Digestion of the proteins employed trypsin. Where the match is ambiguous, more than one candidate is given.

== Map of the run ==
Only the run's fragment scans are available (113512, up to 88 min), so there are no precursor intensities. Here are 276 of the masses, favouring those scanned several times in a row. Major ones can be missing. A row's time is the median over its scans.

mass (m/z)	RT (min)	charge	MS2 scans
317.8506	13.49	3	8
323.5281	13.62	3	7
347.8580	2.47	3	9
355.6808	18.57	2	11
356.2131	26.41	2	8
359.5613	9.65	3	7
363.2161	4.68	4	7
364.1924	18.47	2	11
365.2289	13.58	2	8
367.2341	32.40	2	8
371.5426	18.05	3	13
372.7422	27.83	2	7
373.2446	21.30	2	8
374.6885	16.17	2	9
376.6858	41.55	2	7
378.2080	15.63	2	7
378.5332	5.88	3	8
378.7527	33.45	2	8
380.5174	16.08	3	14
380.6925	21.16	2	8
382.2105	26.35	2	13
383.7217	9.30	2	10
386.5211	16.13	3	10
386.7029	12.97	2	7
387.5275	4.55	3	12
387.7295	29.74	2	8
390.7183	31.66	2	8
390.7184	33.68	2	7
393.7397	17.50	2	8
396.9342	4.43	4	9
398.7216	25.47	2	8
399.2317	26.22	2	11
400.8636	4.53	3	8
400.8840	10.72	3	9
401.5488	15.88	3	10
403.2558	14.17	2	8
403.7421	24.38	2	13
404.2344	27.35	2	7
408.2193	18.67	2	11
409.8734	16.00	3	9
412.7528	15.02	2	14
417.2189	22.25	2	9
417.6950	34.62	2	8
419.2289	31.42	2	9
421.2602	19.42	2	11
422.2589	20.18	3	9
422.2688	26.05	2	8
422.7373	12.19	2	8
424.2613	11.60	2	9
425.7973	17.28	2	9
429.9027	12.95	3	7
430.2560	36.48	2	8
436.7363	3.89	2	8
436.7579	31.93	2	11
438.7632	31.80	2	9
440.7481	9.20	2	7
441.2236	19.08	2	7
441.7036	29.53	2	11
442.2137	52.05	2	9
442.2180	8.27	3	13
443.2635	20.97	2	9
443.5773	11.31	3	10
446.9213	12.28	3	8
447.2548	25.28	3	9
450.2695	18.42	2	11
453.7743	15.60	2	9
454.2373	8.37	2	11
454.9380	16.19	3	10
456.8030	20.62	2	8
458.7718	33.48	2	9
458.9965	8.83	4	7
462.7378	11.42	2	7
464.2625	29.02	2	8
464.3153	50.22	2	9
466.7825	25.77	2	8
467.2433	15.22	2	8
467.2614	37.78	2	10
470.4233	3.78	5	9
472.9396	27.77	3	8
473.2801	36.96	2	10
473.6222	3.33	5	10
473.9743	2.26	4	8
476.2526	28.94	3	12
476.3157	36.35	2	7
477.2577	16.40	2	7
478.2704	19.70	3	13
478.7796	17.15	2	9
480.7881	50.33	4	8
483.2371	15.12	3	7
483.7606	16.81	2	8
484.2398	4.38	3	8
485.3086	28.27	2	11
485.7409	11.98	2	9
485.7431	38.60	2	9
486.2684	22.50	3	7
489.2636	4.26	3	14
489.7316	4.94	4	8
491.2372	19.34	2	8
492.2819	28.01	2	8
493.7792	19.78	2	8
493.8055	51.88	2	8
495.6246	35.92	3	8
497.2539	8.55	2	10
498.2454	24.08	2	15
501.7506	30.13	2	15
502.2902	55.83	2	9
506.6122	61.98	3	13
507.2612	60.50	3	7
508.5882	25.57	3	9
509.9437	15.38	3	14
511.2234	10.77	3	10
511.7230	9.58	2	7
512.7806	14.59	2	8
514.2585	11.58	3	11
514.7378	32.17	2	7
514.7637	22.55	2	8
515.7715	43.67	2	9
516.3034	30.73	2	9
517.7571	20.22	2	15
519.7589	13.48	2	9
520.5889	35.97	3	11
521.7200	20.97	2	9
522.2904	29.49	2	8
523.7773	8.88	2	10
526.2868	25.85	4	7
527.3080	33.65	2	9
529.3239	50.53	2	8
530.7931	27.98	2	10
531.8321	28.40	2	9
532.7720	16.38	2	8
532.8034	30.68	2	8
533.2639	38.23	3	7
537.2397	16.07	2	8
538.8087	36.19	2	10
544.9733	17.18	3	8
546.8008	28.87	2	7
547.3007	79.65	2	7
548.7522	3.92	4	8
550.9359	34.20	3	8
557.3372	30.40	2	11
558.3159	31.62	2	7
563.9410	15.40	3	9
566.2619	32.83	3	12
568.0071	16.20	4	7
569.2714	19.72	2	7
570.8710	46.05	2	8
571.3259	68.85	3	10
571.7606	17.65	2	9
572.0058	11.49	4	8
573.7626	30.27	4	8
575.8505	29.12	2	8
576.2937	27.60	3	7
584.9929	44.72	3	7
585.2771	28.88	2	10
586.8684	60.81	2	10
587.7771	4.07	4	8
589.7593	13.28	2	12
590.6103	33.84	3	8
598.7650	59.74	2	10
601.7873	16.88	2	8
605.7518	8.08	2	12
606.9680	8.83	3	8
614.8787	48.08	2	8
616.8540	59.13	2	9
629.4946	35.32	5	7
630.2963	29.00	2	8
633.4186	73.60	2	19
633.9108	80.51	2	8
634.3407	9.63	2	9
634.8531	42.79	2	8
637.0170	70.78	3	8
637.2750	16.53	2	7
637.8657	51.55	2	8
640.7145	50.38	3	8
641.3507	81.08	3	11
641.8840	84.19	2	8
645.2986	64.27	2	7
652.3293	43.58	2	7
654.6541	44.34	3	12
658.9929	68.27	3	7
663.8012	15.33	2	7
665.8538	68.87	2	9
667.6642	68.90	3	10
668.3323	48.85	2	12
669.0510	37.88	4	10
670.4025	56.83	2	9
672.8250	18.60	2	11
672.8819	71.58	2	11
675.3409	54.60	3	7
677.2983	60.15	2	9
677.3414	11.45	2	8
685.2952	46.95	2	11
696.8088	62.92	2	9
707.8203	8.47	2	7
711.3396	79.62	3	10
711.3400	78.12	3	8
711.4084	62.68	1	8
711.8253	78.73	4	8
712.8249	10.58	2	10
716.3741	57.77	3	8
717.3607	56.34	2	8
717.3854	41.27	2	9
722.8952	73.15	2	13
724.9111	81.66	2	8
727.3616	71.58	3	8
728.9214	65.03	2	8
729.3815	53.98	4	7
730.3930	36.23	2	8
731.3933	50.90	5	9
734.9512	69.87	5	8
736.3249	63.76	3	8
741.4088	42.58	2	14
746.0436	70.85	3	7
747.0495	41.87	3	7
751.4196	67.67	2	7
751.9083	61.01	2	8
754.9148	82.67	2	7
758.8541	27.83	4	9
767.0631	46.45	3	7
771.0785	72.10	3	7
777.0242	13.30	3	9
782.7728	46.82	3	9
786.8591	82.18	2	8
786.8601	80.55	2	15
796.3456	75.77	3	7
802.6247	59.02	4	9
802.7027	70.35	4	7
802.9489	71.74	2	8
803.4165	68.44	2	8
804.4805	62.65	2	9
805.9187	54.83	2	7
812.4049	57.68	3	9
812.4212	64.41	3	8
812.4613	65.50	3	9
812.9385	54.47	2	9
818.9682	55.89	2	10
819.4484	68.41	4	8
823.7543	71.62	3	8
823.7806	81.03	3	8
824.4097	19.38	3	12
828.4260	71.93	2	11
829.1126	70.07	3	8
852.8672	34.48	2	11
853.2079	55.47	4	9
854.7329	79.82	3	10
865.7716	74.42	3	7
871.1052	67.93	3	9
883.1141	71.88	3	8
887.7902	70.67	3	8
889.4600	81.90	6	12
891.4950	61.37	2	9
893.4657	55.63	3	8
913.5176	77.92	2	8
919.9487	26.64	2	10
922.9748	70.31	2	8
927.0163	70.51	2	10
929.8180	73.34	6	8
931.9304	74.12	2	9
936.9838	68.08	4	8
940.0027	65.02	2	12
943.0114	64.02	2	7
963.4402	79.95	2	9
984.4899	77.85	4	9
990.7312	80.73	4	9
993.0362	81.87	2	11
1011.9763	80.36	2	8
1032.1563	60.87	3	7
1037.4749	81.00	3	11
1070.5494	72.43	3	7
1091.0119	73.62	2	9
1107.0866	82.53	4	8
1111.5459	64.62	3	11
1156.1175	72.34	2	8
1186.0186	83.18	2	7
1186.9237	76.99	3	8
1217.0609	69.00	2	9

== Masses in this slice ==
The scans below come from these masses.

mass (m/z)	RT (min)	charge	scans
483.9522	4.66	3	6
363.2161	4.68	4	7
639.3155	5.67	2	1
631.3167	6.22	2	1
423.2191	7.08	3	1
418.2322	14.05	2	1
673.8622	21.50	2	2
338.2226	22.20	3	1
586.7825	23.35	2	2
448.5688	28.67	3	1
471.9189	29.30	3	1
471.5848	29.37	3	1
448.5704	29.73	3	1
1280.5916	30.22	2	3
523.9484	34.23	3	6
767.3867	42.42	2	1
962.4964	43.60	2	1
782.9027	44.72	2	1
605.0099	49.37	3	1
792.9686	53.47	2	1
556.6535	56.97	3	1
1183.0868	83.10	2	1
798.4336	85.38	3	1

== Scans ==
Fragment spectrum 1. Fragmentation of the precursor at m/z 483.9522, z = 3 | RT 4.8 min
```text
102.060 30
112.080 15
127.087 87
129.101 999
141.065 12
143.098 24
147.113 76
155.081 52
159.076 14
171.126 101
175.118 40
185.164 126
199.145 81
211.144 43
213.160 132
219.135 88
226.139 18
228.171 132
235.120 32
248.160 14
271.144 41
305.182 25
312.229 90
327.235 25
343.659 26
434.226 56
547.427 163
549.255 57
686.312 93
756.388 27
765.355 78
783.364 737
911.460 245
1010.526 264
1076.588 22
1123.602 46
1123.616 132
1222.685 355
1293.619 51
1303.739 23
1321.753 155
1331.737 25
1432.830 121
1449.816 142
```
Peak labels: 147.113: y1 +K | 248.160: y2 +T | 305.182: y3 +G | 434.226: y4 +E | 549.255: y5 +D | 686.312: y6 +H | 343.659: y6^2 | 783.364: y7 +P | 911.460: y8 +K | 1010.526: y9 +V | 1123.616: y10 +I | 1222.685: y11 +V | 1321.753: y12 +V | 228.171: b2 +KV | 327.235: b3 +V | 1303.739: b12 | 129.101: y1-H2O | 765.355: y7-H2O | 211.144: b2-NH3 | 141.065: GT-H2O internal | 159.076: GT internal | 185.164: VI-CO internal | 199.145: VV internal | 213.160: VI internal | 235.120: PH internal | 312.229: VVI internal
Top candidate: KVVIVKPHDEGTK 99%

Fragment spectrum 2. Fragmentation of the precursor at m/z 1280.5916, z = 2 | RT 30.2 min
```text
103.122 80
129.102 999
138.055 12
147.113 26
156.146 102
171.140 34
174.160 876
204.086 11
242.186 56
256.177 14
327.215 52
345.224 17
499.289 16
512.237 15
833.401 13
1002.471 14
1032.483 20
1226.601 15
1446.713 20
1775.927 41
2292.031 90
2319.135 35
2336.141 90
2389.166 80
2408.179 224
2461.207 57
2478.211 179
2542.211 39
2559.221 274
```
Peak labels: no ion series assigned
Top candidate: unknown

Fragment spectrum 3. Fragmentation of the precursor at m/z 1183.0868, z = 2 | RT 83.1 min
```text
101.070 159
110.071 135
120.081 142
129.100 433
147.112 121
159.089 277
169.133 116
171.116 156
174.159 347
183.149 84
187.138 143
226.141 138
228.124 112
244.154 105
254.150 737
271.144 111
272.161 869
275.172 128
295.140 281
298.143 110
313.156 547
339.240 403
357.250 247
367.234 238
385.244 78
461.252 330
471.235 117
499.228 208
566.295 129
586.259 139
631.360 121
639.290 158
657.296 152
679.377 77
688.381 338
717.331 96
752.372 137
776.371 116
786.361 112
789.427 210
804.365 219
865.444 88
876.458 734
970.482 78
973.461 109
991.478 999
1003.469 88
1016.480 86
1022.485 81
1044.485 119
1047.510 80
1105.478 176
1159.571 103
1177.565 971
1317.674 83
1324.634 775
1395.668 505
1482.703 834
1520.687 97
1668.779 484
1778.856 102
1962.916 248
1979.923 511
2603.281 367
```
Peak labels: 147.112: y1 +K | 275.172: y2 +Q | 461.252: y3 +W | 631.360: y5 +GL | 688.381: y6 +G | 789.427: y7 +T | 876.458: y8 +S | 991.478: y9 +D | 1177.565: y10 +W | 1324.634: y11 +F | 1395.668: y12 +A | 1482.703: y13 +S | 1668.779: y14 +W | 1047.510: y18^2 | 171.116: b2 +LG | 272.161: b3 +T | 385.244: b4 +I | 973.461: y9-H2O | 1159.571: y10-H2O | 1778.856: y15-H2O | 1962.916: y17-H2O | 254.150: b3-H2O | 367.234: b4-H2O | 679.377: b7-H2O | 357.250: a4 | 499.228: PSQW internal | 586.259: PSQWS internal | 657.296: PSQWSA internal | 101.070: immonium Q | 120.081: immonium F | 159.089: immonium W
Top candidate: LGTIPSQWSAFWDSTGGLWQK 99%

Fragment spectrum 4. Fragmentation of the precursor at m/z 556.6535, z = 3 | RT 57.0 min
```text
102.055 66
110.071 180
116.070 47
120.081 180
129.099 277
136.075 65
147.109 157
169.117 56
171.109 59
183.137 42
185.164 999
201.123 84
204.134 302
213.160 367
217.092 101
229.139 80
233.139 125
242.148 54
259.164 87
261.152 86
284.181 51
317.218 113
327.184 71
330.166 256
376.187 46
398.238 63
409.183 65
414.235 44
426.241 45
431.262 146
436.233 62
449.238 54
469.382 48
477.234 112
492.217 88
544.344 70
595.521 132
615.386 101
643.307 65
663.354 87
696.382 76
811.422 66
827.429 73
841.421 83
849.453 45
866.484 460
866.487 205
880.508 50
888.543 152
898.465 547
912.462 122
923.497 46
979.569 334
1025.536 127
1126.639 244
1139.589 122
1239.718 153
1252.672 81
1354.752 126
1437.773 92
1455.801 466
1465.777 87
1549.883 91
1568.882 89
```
Peak labels: 204.134: y2 +GK | 317.218: y3 +L | 431.262: y4 +N | 544.344: y5 +I | 615.386: y6 +A | 866.484: y8 +HN | 979.569: y9 +L | 1126.639: y10 +F | 1239.718: y11 +L | 1354.752: y12 +D | 1455.801: y13 +T | 1568.882: y14 +L | 213.160: b2 +VL | 414.235: y4-NH3 | 849.453: y8-NH3 | 185.164: a2 | 330.166: LTD internal | 376.187: DLF internal | 398.238: INLG internal | 436.233: LHNA internal | 477.234: TDLF internal | 110.071: immonium H | 120.081: immonium F
Top candidate: VLTDLFLHNAINLGK 99%

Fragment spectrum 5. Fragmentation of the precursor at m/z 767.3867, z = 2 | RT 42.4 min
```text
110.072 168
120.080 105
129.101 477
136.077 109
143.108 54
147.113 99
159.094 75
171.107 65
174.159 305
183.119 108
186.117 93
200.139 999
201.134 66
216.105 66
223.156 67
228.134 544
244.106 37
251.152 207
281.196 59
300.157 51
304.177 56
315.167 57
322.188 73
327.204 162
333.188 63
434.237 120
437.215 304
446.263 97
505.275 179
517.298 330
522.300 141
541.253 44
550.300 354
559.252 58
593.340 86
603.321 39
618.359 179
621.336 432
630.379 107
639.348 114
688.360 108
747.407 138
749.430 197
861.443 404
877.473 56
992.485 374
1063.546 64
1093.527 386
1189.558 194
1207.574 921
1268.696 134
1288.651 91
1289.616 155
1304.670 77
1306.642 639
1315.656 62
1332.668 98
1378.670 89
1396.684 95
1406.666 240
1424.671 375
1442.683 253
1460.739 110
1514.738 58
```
Peak labels: 333.188: y3 +TGR | 434.237: y4 +T | 505.275: y5 +A | 618.359: y6 +L | 747.407: y7 +E | 861.443: y8 +N | 992.485: y9 +M | 1093.527: y10 +T | 1207.574: y11 +N | 1306.642: y12 +V | 228.134: b2 +NI | 327.204: b3 +V | 1189.558: y11-H2O | 1289.616: y12-NH3 | 200.139: a2 | 315.167: VNT internal
Top candidate: NIVNTMNELATTGR 99%

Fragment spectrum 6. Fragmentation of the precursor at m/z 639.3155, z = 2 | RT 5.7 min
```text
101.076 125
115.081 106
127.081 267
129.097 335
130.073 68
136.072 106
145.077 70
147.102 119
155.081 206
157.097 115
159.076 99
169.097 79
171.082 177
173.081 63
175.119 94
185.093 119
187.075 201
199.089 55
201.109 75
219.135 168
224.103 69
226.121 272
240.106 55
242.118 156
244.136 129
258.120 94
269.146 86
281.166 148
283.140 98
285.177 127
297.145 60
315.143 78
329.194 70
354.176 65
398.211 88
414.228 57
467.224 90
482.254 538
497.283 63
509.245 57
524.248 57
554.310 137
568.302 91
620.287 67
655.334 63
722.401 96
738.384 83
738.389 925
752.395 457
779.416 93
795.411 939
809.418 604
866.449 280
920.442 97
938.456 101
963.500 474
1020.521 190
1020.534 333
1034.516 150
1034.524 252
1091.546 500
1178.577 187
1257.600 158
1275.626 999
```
Peak labels: 175.119: y1 +R | 329.194: y3 +GP | 497.283: y5 +PA | 554.310: y6 +G | 738.389: y8 +P(ox)A | 795.411: y9 +G | 398.211: y9^2 | 866.449: y10 +A | 963.500: y11 +P | 482.254: y11^2 | 1020.521: y12 +G | 159.076: a2 | 226.121: AGP internal | 283.140: GPAG internal | 467.224: PAGP(ox)AG internal
Top candidate: GEAGPAGP(ox)AGPAGPR 75%; or other 25%

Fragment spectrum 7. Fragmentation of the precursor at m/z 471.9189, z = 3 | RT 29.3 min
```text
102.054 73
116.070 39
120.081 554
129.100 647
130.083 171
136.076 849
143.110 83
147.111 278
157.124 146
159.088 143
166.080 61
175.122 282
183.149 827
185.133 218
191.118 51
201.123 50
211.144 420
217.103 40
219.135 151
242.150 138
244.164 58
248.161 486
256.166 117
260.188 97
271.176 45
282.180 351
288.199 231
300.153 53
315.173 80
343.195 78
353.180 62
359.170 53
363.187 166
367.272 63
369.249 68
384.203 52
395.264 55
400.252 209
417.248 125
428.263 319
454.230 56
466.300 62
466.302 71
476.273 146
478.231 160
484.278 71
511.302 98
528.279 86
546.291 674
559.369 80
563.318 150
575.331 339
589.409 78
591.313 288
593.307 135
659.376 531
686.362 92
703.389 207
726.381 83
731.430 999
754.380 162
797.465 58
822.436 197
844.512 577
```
Peak labels: 175.122: y1 +R | 288.199: y2 +I | 417.248: y3 +E | 546.291: y4 +E | 659.376: y5 +I | 822.436: y6 +Y | 478.231: b4 | 591.313: b5 +I | 754.380: b6 +Y | 271.176: y2-NH3 | 528.279: y4-H2O | 563.318: a5 | 726.381: a6 | 102.054: immonium E | 136.076: immonium Y
Top candidate: KADYIYIEEIR via the M+1 peak 99%

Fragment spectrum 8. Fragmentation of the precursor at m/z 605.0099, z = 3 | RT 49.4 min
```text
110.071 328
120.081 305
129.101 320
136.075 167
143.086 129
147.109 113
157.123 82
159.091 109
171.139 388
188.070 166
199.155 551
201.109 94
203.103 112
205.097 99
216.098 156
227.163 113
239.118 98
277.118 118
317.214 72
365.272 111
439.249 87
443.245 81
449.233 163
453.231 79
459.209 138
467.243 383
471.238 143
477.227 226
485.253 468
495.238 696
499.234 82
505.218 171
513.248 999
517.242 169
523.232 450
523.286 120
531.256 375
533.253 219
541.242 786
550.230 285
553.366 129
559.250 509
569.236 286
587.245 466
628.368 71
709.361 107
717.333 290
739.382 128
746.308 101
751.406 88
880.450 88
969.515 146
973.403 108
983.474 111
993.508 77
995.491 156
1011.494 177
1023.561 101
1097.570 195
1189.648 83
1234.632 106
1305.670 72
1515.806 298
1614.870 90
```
Peak labels: 709.361: y6 | 969.515: y8 +FI | 1097.570: y9 +Q | 1234.632: y10 +H | 1305.670: y11 +A | 1515.806: y13 +PI | 1614.870: y14 +V | 110.071: immonium H | 120.081: immonium F | 136.075: immonium Y
Top candidate: VVVPIAHQFINLSGYR 90%

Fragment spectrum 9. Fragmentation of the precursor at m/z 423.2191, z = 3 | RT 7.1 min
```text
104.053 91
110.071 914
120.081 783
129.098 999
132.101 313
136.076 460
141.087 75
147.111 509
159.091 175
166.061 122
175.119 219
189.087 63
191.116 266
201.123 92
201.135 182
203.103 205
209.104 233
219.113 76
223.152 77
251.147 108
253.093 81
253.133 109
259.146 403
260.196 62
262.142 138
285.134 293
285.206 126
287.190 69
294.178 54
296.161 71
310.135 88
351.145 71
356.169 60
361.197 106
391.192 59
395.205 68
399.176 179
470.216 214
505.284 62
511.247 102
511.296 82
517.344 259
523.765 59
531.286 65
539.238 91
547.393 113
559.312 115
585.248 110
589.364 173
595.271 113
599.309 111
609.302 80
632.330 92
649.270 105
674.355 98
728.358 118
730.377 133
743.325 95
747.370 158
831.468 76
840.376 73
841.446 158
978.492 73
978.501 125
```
Peak labels: 147.111: y1 +K | 262.142: y2 +D | 599.309: y5 +SHL | 728.358: y6 +E | 841.446: y7 +I | 978.501: y8 +H | 219.113: b2 +AF | 356.169: y6-NH3^2 | 191.116: a2 | 110.071: immonium H | 120.081: immonium F
Top candidate: AFAHIESHLDK 90%

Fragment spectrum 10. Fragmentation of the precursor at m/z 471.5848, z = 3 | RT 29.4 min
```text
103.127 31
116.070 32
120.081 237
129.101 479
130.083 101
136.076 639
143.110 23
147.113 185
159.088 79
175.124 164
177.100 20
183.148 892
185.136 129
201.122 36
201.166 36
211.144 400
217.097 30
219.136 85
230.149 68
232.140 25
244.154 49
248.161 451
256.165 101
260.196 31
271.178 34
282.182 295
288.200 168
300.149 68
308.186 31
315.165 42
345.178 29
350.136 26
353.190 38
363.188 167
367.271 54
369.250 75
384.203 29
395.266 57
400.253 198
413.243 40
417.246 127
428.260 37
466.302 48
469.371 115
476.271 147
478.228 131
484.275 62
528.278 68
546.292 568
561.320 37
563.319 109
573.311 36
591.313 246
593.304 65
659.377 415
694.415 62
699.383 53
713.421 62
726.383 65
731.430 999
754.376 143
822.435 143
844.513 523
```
Peak labels: 288.200: y2 +IR | 417.246: y3 +E | 546.292: y4 +E | 659.377: y5 +I | 822.435: y6 +Y | 315.165: b3 +KAD | 478.228: b4 +Y | 591.313: b5 +I | 754.376: b6 +Y | 271.178: y2-NH3 | 528.278: y4-H2O | 573.311: b5-H2O | 563.319: a5 | 726.383: a6 | 350.136: ADY internal | 136.076: immonium Y
Top candidate: KADYIYIEEIR 99%

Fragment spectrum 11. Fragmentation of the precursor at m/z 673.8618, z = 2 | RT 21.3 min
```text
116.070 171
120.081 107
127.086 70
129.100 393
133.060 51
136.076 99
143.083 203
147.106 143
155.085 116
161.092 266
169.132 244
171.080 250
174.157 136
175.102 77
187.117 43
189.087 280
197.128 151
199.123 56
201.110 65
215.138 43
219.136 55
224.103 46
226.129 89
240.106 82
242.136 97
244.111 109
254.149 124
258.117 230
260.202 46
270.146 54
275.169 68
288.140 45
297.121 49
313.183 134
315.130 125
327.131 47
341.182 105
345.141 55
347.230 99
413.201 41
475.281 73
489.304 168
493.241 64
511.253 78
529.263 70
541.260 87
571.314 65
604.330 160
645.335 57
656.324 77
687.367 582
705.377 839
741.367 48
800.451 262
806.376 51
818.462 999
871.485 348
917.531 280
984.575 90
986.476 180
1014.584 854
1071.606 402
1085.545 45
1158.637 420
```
Peak labels: 347.230: y3 +SLK | 489.304: y5 +AA | 604.330: y6 +D | 705.377: y7 +T | 818.462: y8 +I | 917.531: y9 +V | 1014.584: y10 +P | 1071.606: y11 +G | 1158.637: y12 +S | 189.087: b2 +ST | 529.263: b6 | 687.367: y7-H2O | 800.451: y8-H2O | 571.314: y12-NH3^2 | 315.130: b4-H2O | 511.253: b6-H2O | 161.092: a2 | 143.083: AA internal | 169.132: PV-CO internal | 197.128: PV internal | 215.138: IT internal | 254.149: GPV internal | 341.182: SGPV internal | 345.141: DAAS internal
Top candidate: STSGPVITDAASLK 99%

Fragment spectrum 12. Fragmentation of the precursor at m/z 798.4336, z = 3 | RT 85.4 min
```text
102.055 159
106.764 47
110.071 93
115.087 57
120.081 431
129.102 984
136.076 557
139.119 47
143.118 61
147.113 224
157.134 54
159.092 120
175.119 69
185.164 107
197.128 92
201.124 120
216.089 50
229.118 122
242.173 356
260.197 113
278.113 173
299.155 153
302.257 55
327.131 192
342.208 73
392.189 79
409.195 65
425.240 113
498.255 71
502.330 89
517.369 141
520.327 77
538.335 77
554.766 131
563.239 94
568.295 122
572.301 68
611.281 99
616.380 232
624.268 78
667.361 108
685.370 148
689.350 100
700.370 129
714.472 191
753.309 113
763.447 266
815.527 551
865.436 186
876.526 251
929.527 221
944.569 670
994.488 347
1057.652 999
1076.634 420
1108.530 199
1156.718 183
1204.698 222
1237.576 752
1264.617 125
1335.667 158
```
Peak labels: 147.113: y1 +K | 260.197: y2 +I | 502.330: y4 +EL | 714.472: y6 +VL | 815.527: y7 +T | 944.569: y8 +E | 1057.652: y9 +L | 1156.718: y10 +V | 865.436: b8 | 994.488: b9 +E | 1108.530: b10 +N | 554.766: b10^2 | 1237.576: b11 +E | 129.102: y1-H2O | 520.327: y9-H2O^2 | 327.131: PND internal | 624.268: PNDPEA internal | 102.055: immonium E
Top candidate: LKPNDPEAENEVLETVLELIK 99%

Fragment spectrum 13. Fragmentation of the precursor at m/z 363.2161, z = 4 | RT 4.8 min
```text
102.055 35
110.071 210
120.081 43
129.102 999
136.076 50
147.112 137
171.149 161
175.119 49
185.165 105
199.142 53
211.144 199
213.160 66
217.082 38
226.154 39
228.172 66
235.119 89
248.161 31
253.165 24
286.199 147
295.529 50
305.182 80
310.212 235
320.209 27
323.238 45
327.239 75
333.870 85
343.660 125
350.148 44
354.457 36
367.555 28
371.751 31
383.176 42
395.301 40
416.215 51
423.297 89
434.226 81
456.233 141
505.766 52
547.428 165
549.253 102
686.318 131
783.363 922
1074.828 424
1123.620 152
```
Same neutral mass as scan 1, in a different charge state and at about the same time. Shared peaks include that scan's y2, y3, y4, y5, y6, y6^2, y7 and y10.
Peak labels: 147.112: y1 +K | 248.161: y2 +T | 305.182: y3 +G | 434.226: y4 +E | 549.253: y5 +D | 686.318: y6 +H | 343.660: y6^2 | 783.363: y7 +P | 456.233: y8^2 +K | 505.766: y9^2 +V | 1123.620: y10 +I | 228.172: b2 +KV | 327.239: b3 +V | 129.102: y1-H2O | 416.215: y4-H2O | 383.176: y7-H2O^2 | 211.144: b2-NH3 | 310.212: b3-NH3 | 423.297: b4-NH3 | 171.149: VV-CO internal | 185.165: VI-CO internal | 199.142: VV internal | 213.160: VI internal | 226.154: KP internal | 235.119: PH internal | 350.148: PHD internal | 102.055: immonium E | 110.071: immonium H
Top candidate: KVVIVKPHDEGTK 99%

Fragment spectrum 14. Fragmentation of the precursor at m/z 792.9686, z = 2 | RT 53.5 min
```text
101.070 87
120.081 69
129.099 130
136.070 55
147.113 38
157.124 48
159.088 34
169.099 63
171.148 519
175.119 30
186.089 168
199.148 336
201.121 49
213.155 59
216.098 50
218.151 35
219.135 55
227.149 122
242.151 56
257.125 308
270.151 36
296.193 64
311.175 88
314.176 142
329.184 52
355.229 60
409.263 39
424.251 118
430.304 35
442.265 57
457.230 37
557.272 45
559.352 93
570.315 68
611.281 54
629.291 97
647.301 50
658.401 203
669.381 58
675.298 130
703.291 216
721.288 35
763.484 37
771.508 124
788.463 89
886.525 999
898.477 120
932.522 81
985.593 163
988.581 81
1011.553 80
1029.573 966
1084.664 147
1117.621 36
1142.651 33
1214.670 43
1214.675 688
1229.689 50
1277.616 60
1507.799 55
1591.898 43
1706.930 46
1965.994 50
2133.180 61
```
Peak labels: 932.522: y8 | 1029.573: y9 +P | 1142.651: y10 +L | 1229.689: y11 +S | 355.229: b3 +LLQ | 442.265: b4 +S | 570.315: y5-NH3 | 1011.553: y9-H2O | 424.251: b4-H2O | 101.070: immonium Q | 120.081: immonium F
Top candidate: LLQSLPPTFNVNKL via the M+1 peak 65%; or other 35%

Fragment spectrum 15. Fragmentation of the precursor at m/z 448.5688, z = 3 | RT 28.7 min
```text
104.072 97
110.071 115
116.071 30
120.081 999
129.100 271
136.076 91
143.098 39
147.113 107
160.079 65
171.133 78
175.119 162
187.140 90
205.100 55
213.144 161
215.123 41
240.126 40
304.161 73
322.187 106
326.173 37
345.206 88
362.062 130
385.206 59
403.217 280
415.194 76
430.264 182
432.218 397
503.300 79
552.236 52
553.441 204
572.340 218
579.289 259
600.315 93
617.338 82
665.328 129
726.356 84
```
Peak labels: 175.119: y1 +R | 304.161: y2 +E | 432.218: y3 +Q | 579.289: y4 +F | 726.356: y5 +F | 503.300: b4 | 617.338: b5 +N | 415.194: y3-NH3 | 120.081: b2-H2O^2 | 600.315: b5-NH3
Top candidate: KQFVNFFQER via the M+1 peak 99%

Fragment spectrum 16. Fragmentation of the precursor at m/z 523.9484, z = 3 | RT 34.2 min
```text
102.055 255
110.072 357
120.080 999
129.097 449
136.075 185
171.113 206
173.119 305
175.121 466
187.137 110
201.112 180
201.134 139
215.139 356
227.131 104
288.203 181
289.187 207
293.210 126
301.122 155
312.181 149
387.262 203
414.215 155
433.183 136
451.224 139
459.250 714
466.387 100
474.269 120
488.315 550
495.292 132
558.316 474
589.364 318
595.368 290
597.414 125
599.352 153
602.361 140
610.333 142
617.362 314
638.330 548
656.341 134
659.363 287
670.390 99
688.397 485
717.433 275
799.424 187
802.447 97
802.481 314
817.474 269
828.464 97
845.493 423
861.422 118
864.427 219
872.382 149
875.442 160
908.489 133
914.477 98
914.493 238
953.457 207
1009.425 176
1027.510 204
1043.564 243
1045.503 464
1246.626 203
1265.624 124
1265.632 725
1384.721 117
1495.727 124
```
Peak labels: 175.121: y1 +R | 288.203: y2 +I | 488.315: y4 +TV | 617.362: y5 +E | 688.397: y6 +A | 914.493: y8 +PE | 656.341: b5 | 599.352: y5-H2O | 670.390: y6-H2O | 799.424: y7-H2O | 638.330: b5-H2O | 864.427: b7-H2O | 102.055: a1 | 215.139: a2 | 414.215: LYH internal | 110.072: immonium H | 136.075: immonium Y
Top candidate: ELYHIPEAETVIR 99%

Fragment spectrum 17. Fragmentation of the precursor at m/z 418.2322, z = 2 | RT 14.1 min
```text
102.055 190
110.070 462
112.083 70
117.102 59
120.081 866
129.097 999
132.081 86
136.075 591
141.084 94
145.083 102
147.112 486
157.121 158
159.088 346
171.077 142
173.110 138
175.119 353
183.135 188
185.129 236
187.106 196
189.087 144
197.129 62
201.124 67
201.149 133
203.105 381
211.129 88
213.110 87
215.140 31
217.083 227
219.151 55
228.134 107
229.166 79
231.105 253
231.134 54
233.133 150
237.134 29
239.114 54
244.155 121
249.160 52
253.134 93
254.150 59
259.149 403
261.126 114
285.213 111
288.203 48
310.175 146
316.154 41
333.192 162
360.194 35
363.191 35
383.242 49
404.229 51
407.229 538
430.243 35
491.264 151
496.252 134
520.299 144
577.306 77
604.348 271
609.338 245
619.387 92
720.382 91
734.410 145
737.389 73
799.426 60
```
Peak labels: 147.112: y1 +K | 310.175: y2 +Y | 407.229: y3 +P | 619.387: y5 +VL | 734.410: y6 +D | 217.083: b2 +TD | 316.154: b3 +V | 189.087: a2 | 136.075: immonium Y
Top candidate: TDVLPYK 98%

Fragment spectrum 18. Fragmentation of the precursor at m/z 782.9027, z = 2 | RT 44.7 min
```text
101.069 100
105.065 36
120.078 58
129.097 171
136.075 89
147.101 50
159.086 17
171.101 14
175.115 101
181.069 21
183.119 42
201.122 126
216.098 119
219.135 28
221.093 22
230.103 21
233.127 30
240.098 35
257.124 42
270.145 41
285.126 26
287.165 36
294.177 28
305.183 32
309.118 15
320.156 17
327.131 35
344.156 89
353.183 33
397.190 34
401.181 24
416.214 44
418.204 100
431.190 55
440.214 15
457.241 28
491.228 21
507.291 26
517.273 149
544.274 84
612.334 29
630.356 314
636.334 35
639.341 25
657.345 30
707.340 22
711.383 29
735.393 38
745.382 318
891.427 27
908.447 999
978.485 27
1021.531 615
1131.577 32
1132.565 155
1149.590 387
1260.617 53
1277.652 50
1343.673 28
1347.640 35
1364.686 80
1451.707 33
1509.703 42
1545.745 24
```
Peak labels: 418.204: y3 +NER | 517.273: y4 +V | 630.356: y5 +I | 745.382: y6 +D | 908.447: y7 +Y | 1021.531: y8 +I | 1149.590: y9 +Q | 1277.652: y10 +Q | 1364.686: y11 +S | 1451.707: y12 +S | 201.122: b2 +LS | 416.214: b4 +SQ | 544.274: b5 +Q | 401.181: y3-NH3 | 891.427: y7-NH3 | 1131.577: y9-H2O | 1132.565: y9-NH3 | 1260.617: y10-NH3 | 1347.640: y11-NH3 | 270.145: b3-H2O | 639.341: b6-H2O | 216.098: SQ internal | 257.124: QQ internal | 344.156: SQQ internal | 431.190: SSQQ internal | 457.241: SQQI internal | 136.075: immonium Y
Top candidate: LSSQQIYDIVNER 99%

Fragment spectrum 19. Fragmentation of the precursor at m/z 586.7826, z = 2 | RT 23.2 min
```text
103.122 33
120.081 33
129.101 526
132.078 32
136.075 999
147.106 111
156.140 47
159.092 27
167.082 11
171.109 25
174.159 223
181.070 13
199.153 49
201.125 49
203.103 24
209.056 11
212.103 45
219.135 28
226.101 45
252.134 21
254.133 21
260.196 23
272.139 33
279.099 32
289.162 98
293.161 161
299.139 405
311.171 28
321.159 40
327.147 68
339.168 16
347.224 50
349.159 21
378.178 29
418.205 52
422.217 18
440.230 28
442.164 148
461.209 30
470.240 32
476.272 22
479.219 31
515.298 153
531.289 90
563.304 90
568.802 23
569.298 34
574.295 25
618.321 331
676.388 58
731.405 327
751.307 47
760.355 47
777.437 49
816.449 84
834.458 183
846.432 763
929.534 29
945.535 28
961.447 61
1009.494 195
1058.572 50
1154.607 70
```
Peak labels: 289.162: y2 +NR | 418.205: y3 +E | 531.289: y4 +I | 618.321: y5 +S | 731.405: y6 +L | 846.432: y7 +D | 1009.494: y8 +Y | 442.164: b3 +YYD | 272.139: y2-NH3 | 299.139: a2 | 201.125: LS internal | 279.099: YD internal | 136.075: immonium Y
Top candidate: YYDLSIENR 99%

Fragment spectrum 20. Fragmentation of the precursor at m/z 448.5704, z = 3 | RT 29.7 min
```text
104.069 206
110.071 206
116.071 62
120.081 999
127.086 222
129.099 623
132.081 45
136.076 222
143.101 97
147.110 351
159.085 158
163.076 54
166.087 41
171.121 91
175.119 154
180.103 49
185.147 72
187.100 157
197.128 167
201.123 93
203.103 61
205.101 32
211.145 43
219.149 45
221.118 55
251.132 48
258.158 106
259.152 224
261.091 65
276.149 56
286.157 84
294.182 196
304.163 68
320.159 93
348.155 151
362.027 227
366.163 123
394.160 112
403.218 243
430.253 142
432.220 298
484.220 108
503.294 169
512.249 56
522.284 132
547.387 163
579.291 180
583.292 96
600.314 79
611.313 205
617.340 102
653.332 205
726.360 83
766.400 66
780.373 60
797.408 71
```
Peak labels: 175.119: y1 +R | 304.163: y2 +E | 432.220: y3 +Q | 579.291: y4 +F | 726.360: y5 +F | 503.294: b4 | 617.340: b5 +N | 120.081: b2-H2O^2 | 600.314: b5-NH3
Top candidate: KQFVNFFQER via the M+1 peak 99%

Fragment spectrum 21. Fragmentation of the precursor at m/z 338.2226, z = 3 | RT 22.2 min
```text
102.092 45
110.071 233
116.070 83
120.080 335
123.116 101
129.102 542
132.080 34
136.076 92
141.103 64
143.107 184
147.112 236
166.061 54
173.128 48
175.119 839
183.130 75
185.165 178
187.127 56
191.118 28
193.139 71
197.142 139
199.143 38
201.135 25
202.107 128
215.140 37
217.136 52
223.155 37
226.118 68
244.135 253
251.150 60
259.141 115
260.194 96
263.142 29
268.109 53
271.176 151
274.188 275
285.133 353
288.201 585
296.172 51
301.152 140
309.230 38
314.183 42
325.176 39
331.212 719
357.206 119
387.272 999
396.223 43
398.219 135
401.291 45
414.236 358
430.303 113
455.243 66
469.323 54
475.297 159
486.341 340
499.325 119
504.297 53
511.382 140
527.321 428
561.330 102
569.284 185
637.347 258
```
Peak labels: 175.119: y1 +R | 288.201: y2 +L | 387.272: y3 +V | 486.341: y4 +V | 414.236: b4 | 527.321: b5 +L | 271.176: y2-NH3 | 396.223: b4-H2O | 499.325: a5
Top candidate: KEVGLVVLR 99%

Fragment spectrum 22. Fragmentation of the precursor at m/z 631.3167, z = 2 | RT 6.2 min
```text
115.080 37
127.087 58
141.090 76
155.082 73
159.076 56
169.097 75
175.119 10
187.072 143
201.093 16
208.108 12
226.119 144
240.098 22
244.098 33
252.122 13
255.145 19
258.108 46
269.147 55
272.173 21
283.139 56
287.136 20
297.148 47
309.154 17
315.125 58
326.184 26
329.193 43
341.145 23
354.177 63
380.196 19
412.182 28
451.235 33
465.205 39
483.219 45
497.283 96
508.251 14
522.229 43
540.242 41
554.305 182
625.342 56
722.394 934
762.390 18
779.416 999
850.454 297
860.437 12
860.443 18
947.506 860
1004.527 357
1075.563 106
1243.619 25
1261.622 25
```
Peak labels: 175.119: y1 +R | 272.173: y2 +P | 329.193: y3 +G | 497.283: y5 +PA | 554.305: y6 +G | 625.342: y7 +A | 722.394: y8 +P | 779.416: y9 +G | 850.454: y10 +A | 947.506: y11 +P | 1004.527: y12 +G | 1075.563: y13 +A | 187.072: b2 +GE | 258.108: b3 +A | 412.182: b5 +GP | 483.219: b6 +A | 540.242: b7 +G | 255.145: y2-NH3 | 762.390: y9-NH3 | 240.098: b3-H2O | 465.205: b6-H2O | 522.229: b7-H2O | 159.076: a2 | 1261.622: precursor | 127.087: GP-CO internal | 155.082: GP internal | 169.097: PA internal | 226.119: AGP internal | 283.139: GPAG internal
Top candidate: GEAGPAGPAGPAGPR 99%

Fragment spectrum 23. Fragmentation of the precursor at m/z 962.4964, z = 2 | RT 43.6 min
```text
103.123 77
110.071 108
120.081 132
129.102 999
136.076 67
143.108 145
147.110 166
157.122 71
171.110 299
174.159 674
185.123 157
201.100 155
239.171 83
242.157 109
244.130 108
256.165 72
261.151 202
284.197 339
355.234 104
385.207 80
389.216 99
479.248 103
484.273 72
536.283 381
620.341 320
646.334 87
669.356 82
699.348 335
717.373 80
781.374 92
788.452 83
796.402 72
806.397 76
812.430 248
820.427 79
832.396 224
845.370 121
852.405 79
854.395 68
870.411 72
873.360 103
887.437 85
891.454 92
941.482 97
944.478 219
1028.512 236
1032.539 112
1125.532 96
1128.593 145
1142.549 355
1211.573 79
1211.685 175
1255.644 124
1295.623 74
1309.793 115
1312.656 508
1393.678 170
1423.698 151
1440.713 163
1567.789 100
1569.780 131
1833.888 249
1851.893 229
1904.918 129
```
Peak labels: 147.110: y1 +K | 261.151: y2 +N | 389.216: y3 +Q | 536.283: y4 +F | 699.348: y5 +Y | 812.430: y6 +L | 941.482: y7 +E | 1028.512: y8 +S | 1142.549: y9 +N | 1255.644: y10 +L | 1312.656: y11 +G | 1440.713: y12 +Q | 1569.780: y13 +E | 171.110: b2 +VA | 284.197: b3 +L | 355.234: b4 +A | 484.273: b5 +E | 669.356: b7 +QG | 129.102: y1-H2O | 244.130: y2-NH3 | 1125.532: y9-NH3 | 1295.623: y11-NH3 | 1423.698: y12-NH3 | 256.165: ALA internal | 385.207: ALAE internal | 120.081: immonium F | 136.076: immonium Y
Top candidate: VALAEQGLNSELYFQNK 99%

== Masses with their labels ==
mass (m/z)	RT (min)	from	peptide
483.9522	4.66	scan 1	KVVIVKPHDEGTK
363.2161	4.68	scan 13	KVVIVKPHDEGTK
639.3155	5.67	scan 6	GEAGPAGP(ox)AGPAGPR (uncertain)
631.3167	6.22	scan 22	GEAGPAGPAGPAGPR
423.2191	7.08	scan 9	AFAHIESHLDK
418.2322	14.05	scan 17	TDVLPYK
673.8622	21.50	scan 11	STSGPVITDAASLK
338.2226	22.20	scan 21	KEVGLVVLR
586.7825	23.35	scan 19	YYDLSIENR
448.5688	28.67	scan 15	KQFVNFFQER via the M+1 peak
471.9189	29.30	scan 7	KADYIYIEEIR via the M+1 peak
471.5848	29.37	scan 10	KADYIYIEEIR
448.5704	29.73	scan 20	KQFVNFFQER via the M+1 peak
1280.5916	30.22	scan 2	unlabelled
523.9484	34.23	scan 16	ELYHIPEAETVIR
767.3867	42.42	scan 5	NIVNTMNELATTGR
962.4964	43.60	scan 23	VALAEQGLNSELYFQNK
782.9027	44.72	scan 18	LSSQQIYDIVNER
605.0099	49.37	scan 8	VVVPIAHQFINLSGYR
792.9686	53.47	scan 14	LLQSLPPTFNVNKL via the M+1 peak (uncertain)
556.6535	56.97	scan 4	VLTDLFLHNAINLGK
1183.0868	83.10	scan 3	LGTIPSQWSAFWDSTGGLWQK
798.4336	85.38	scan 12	LKPNDPEAENEVLETVLELIK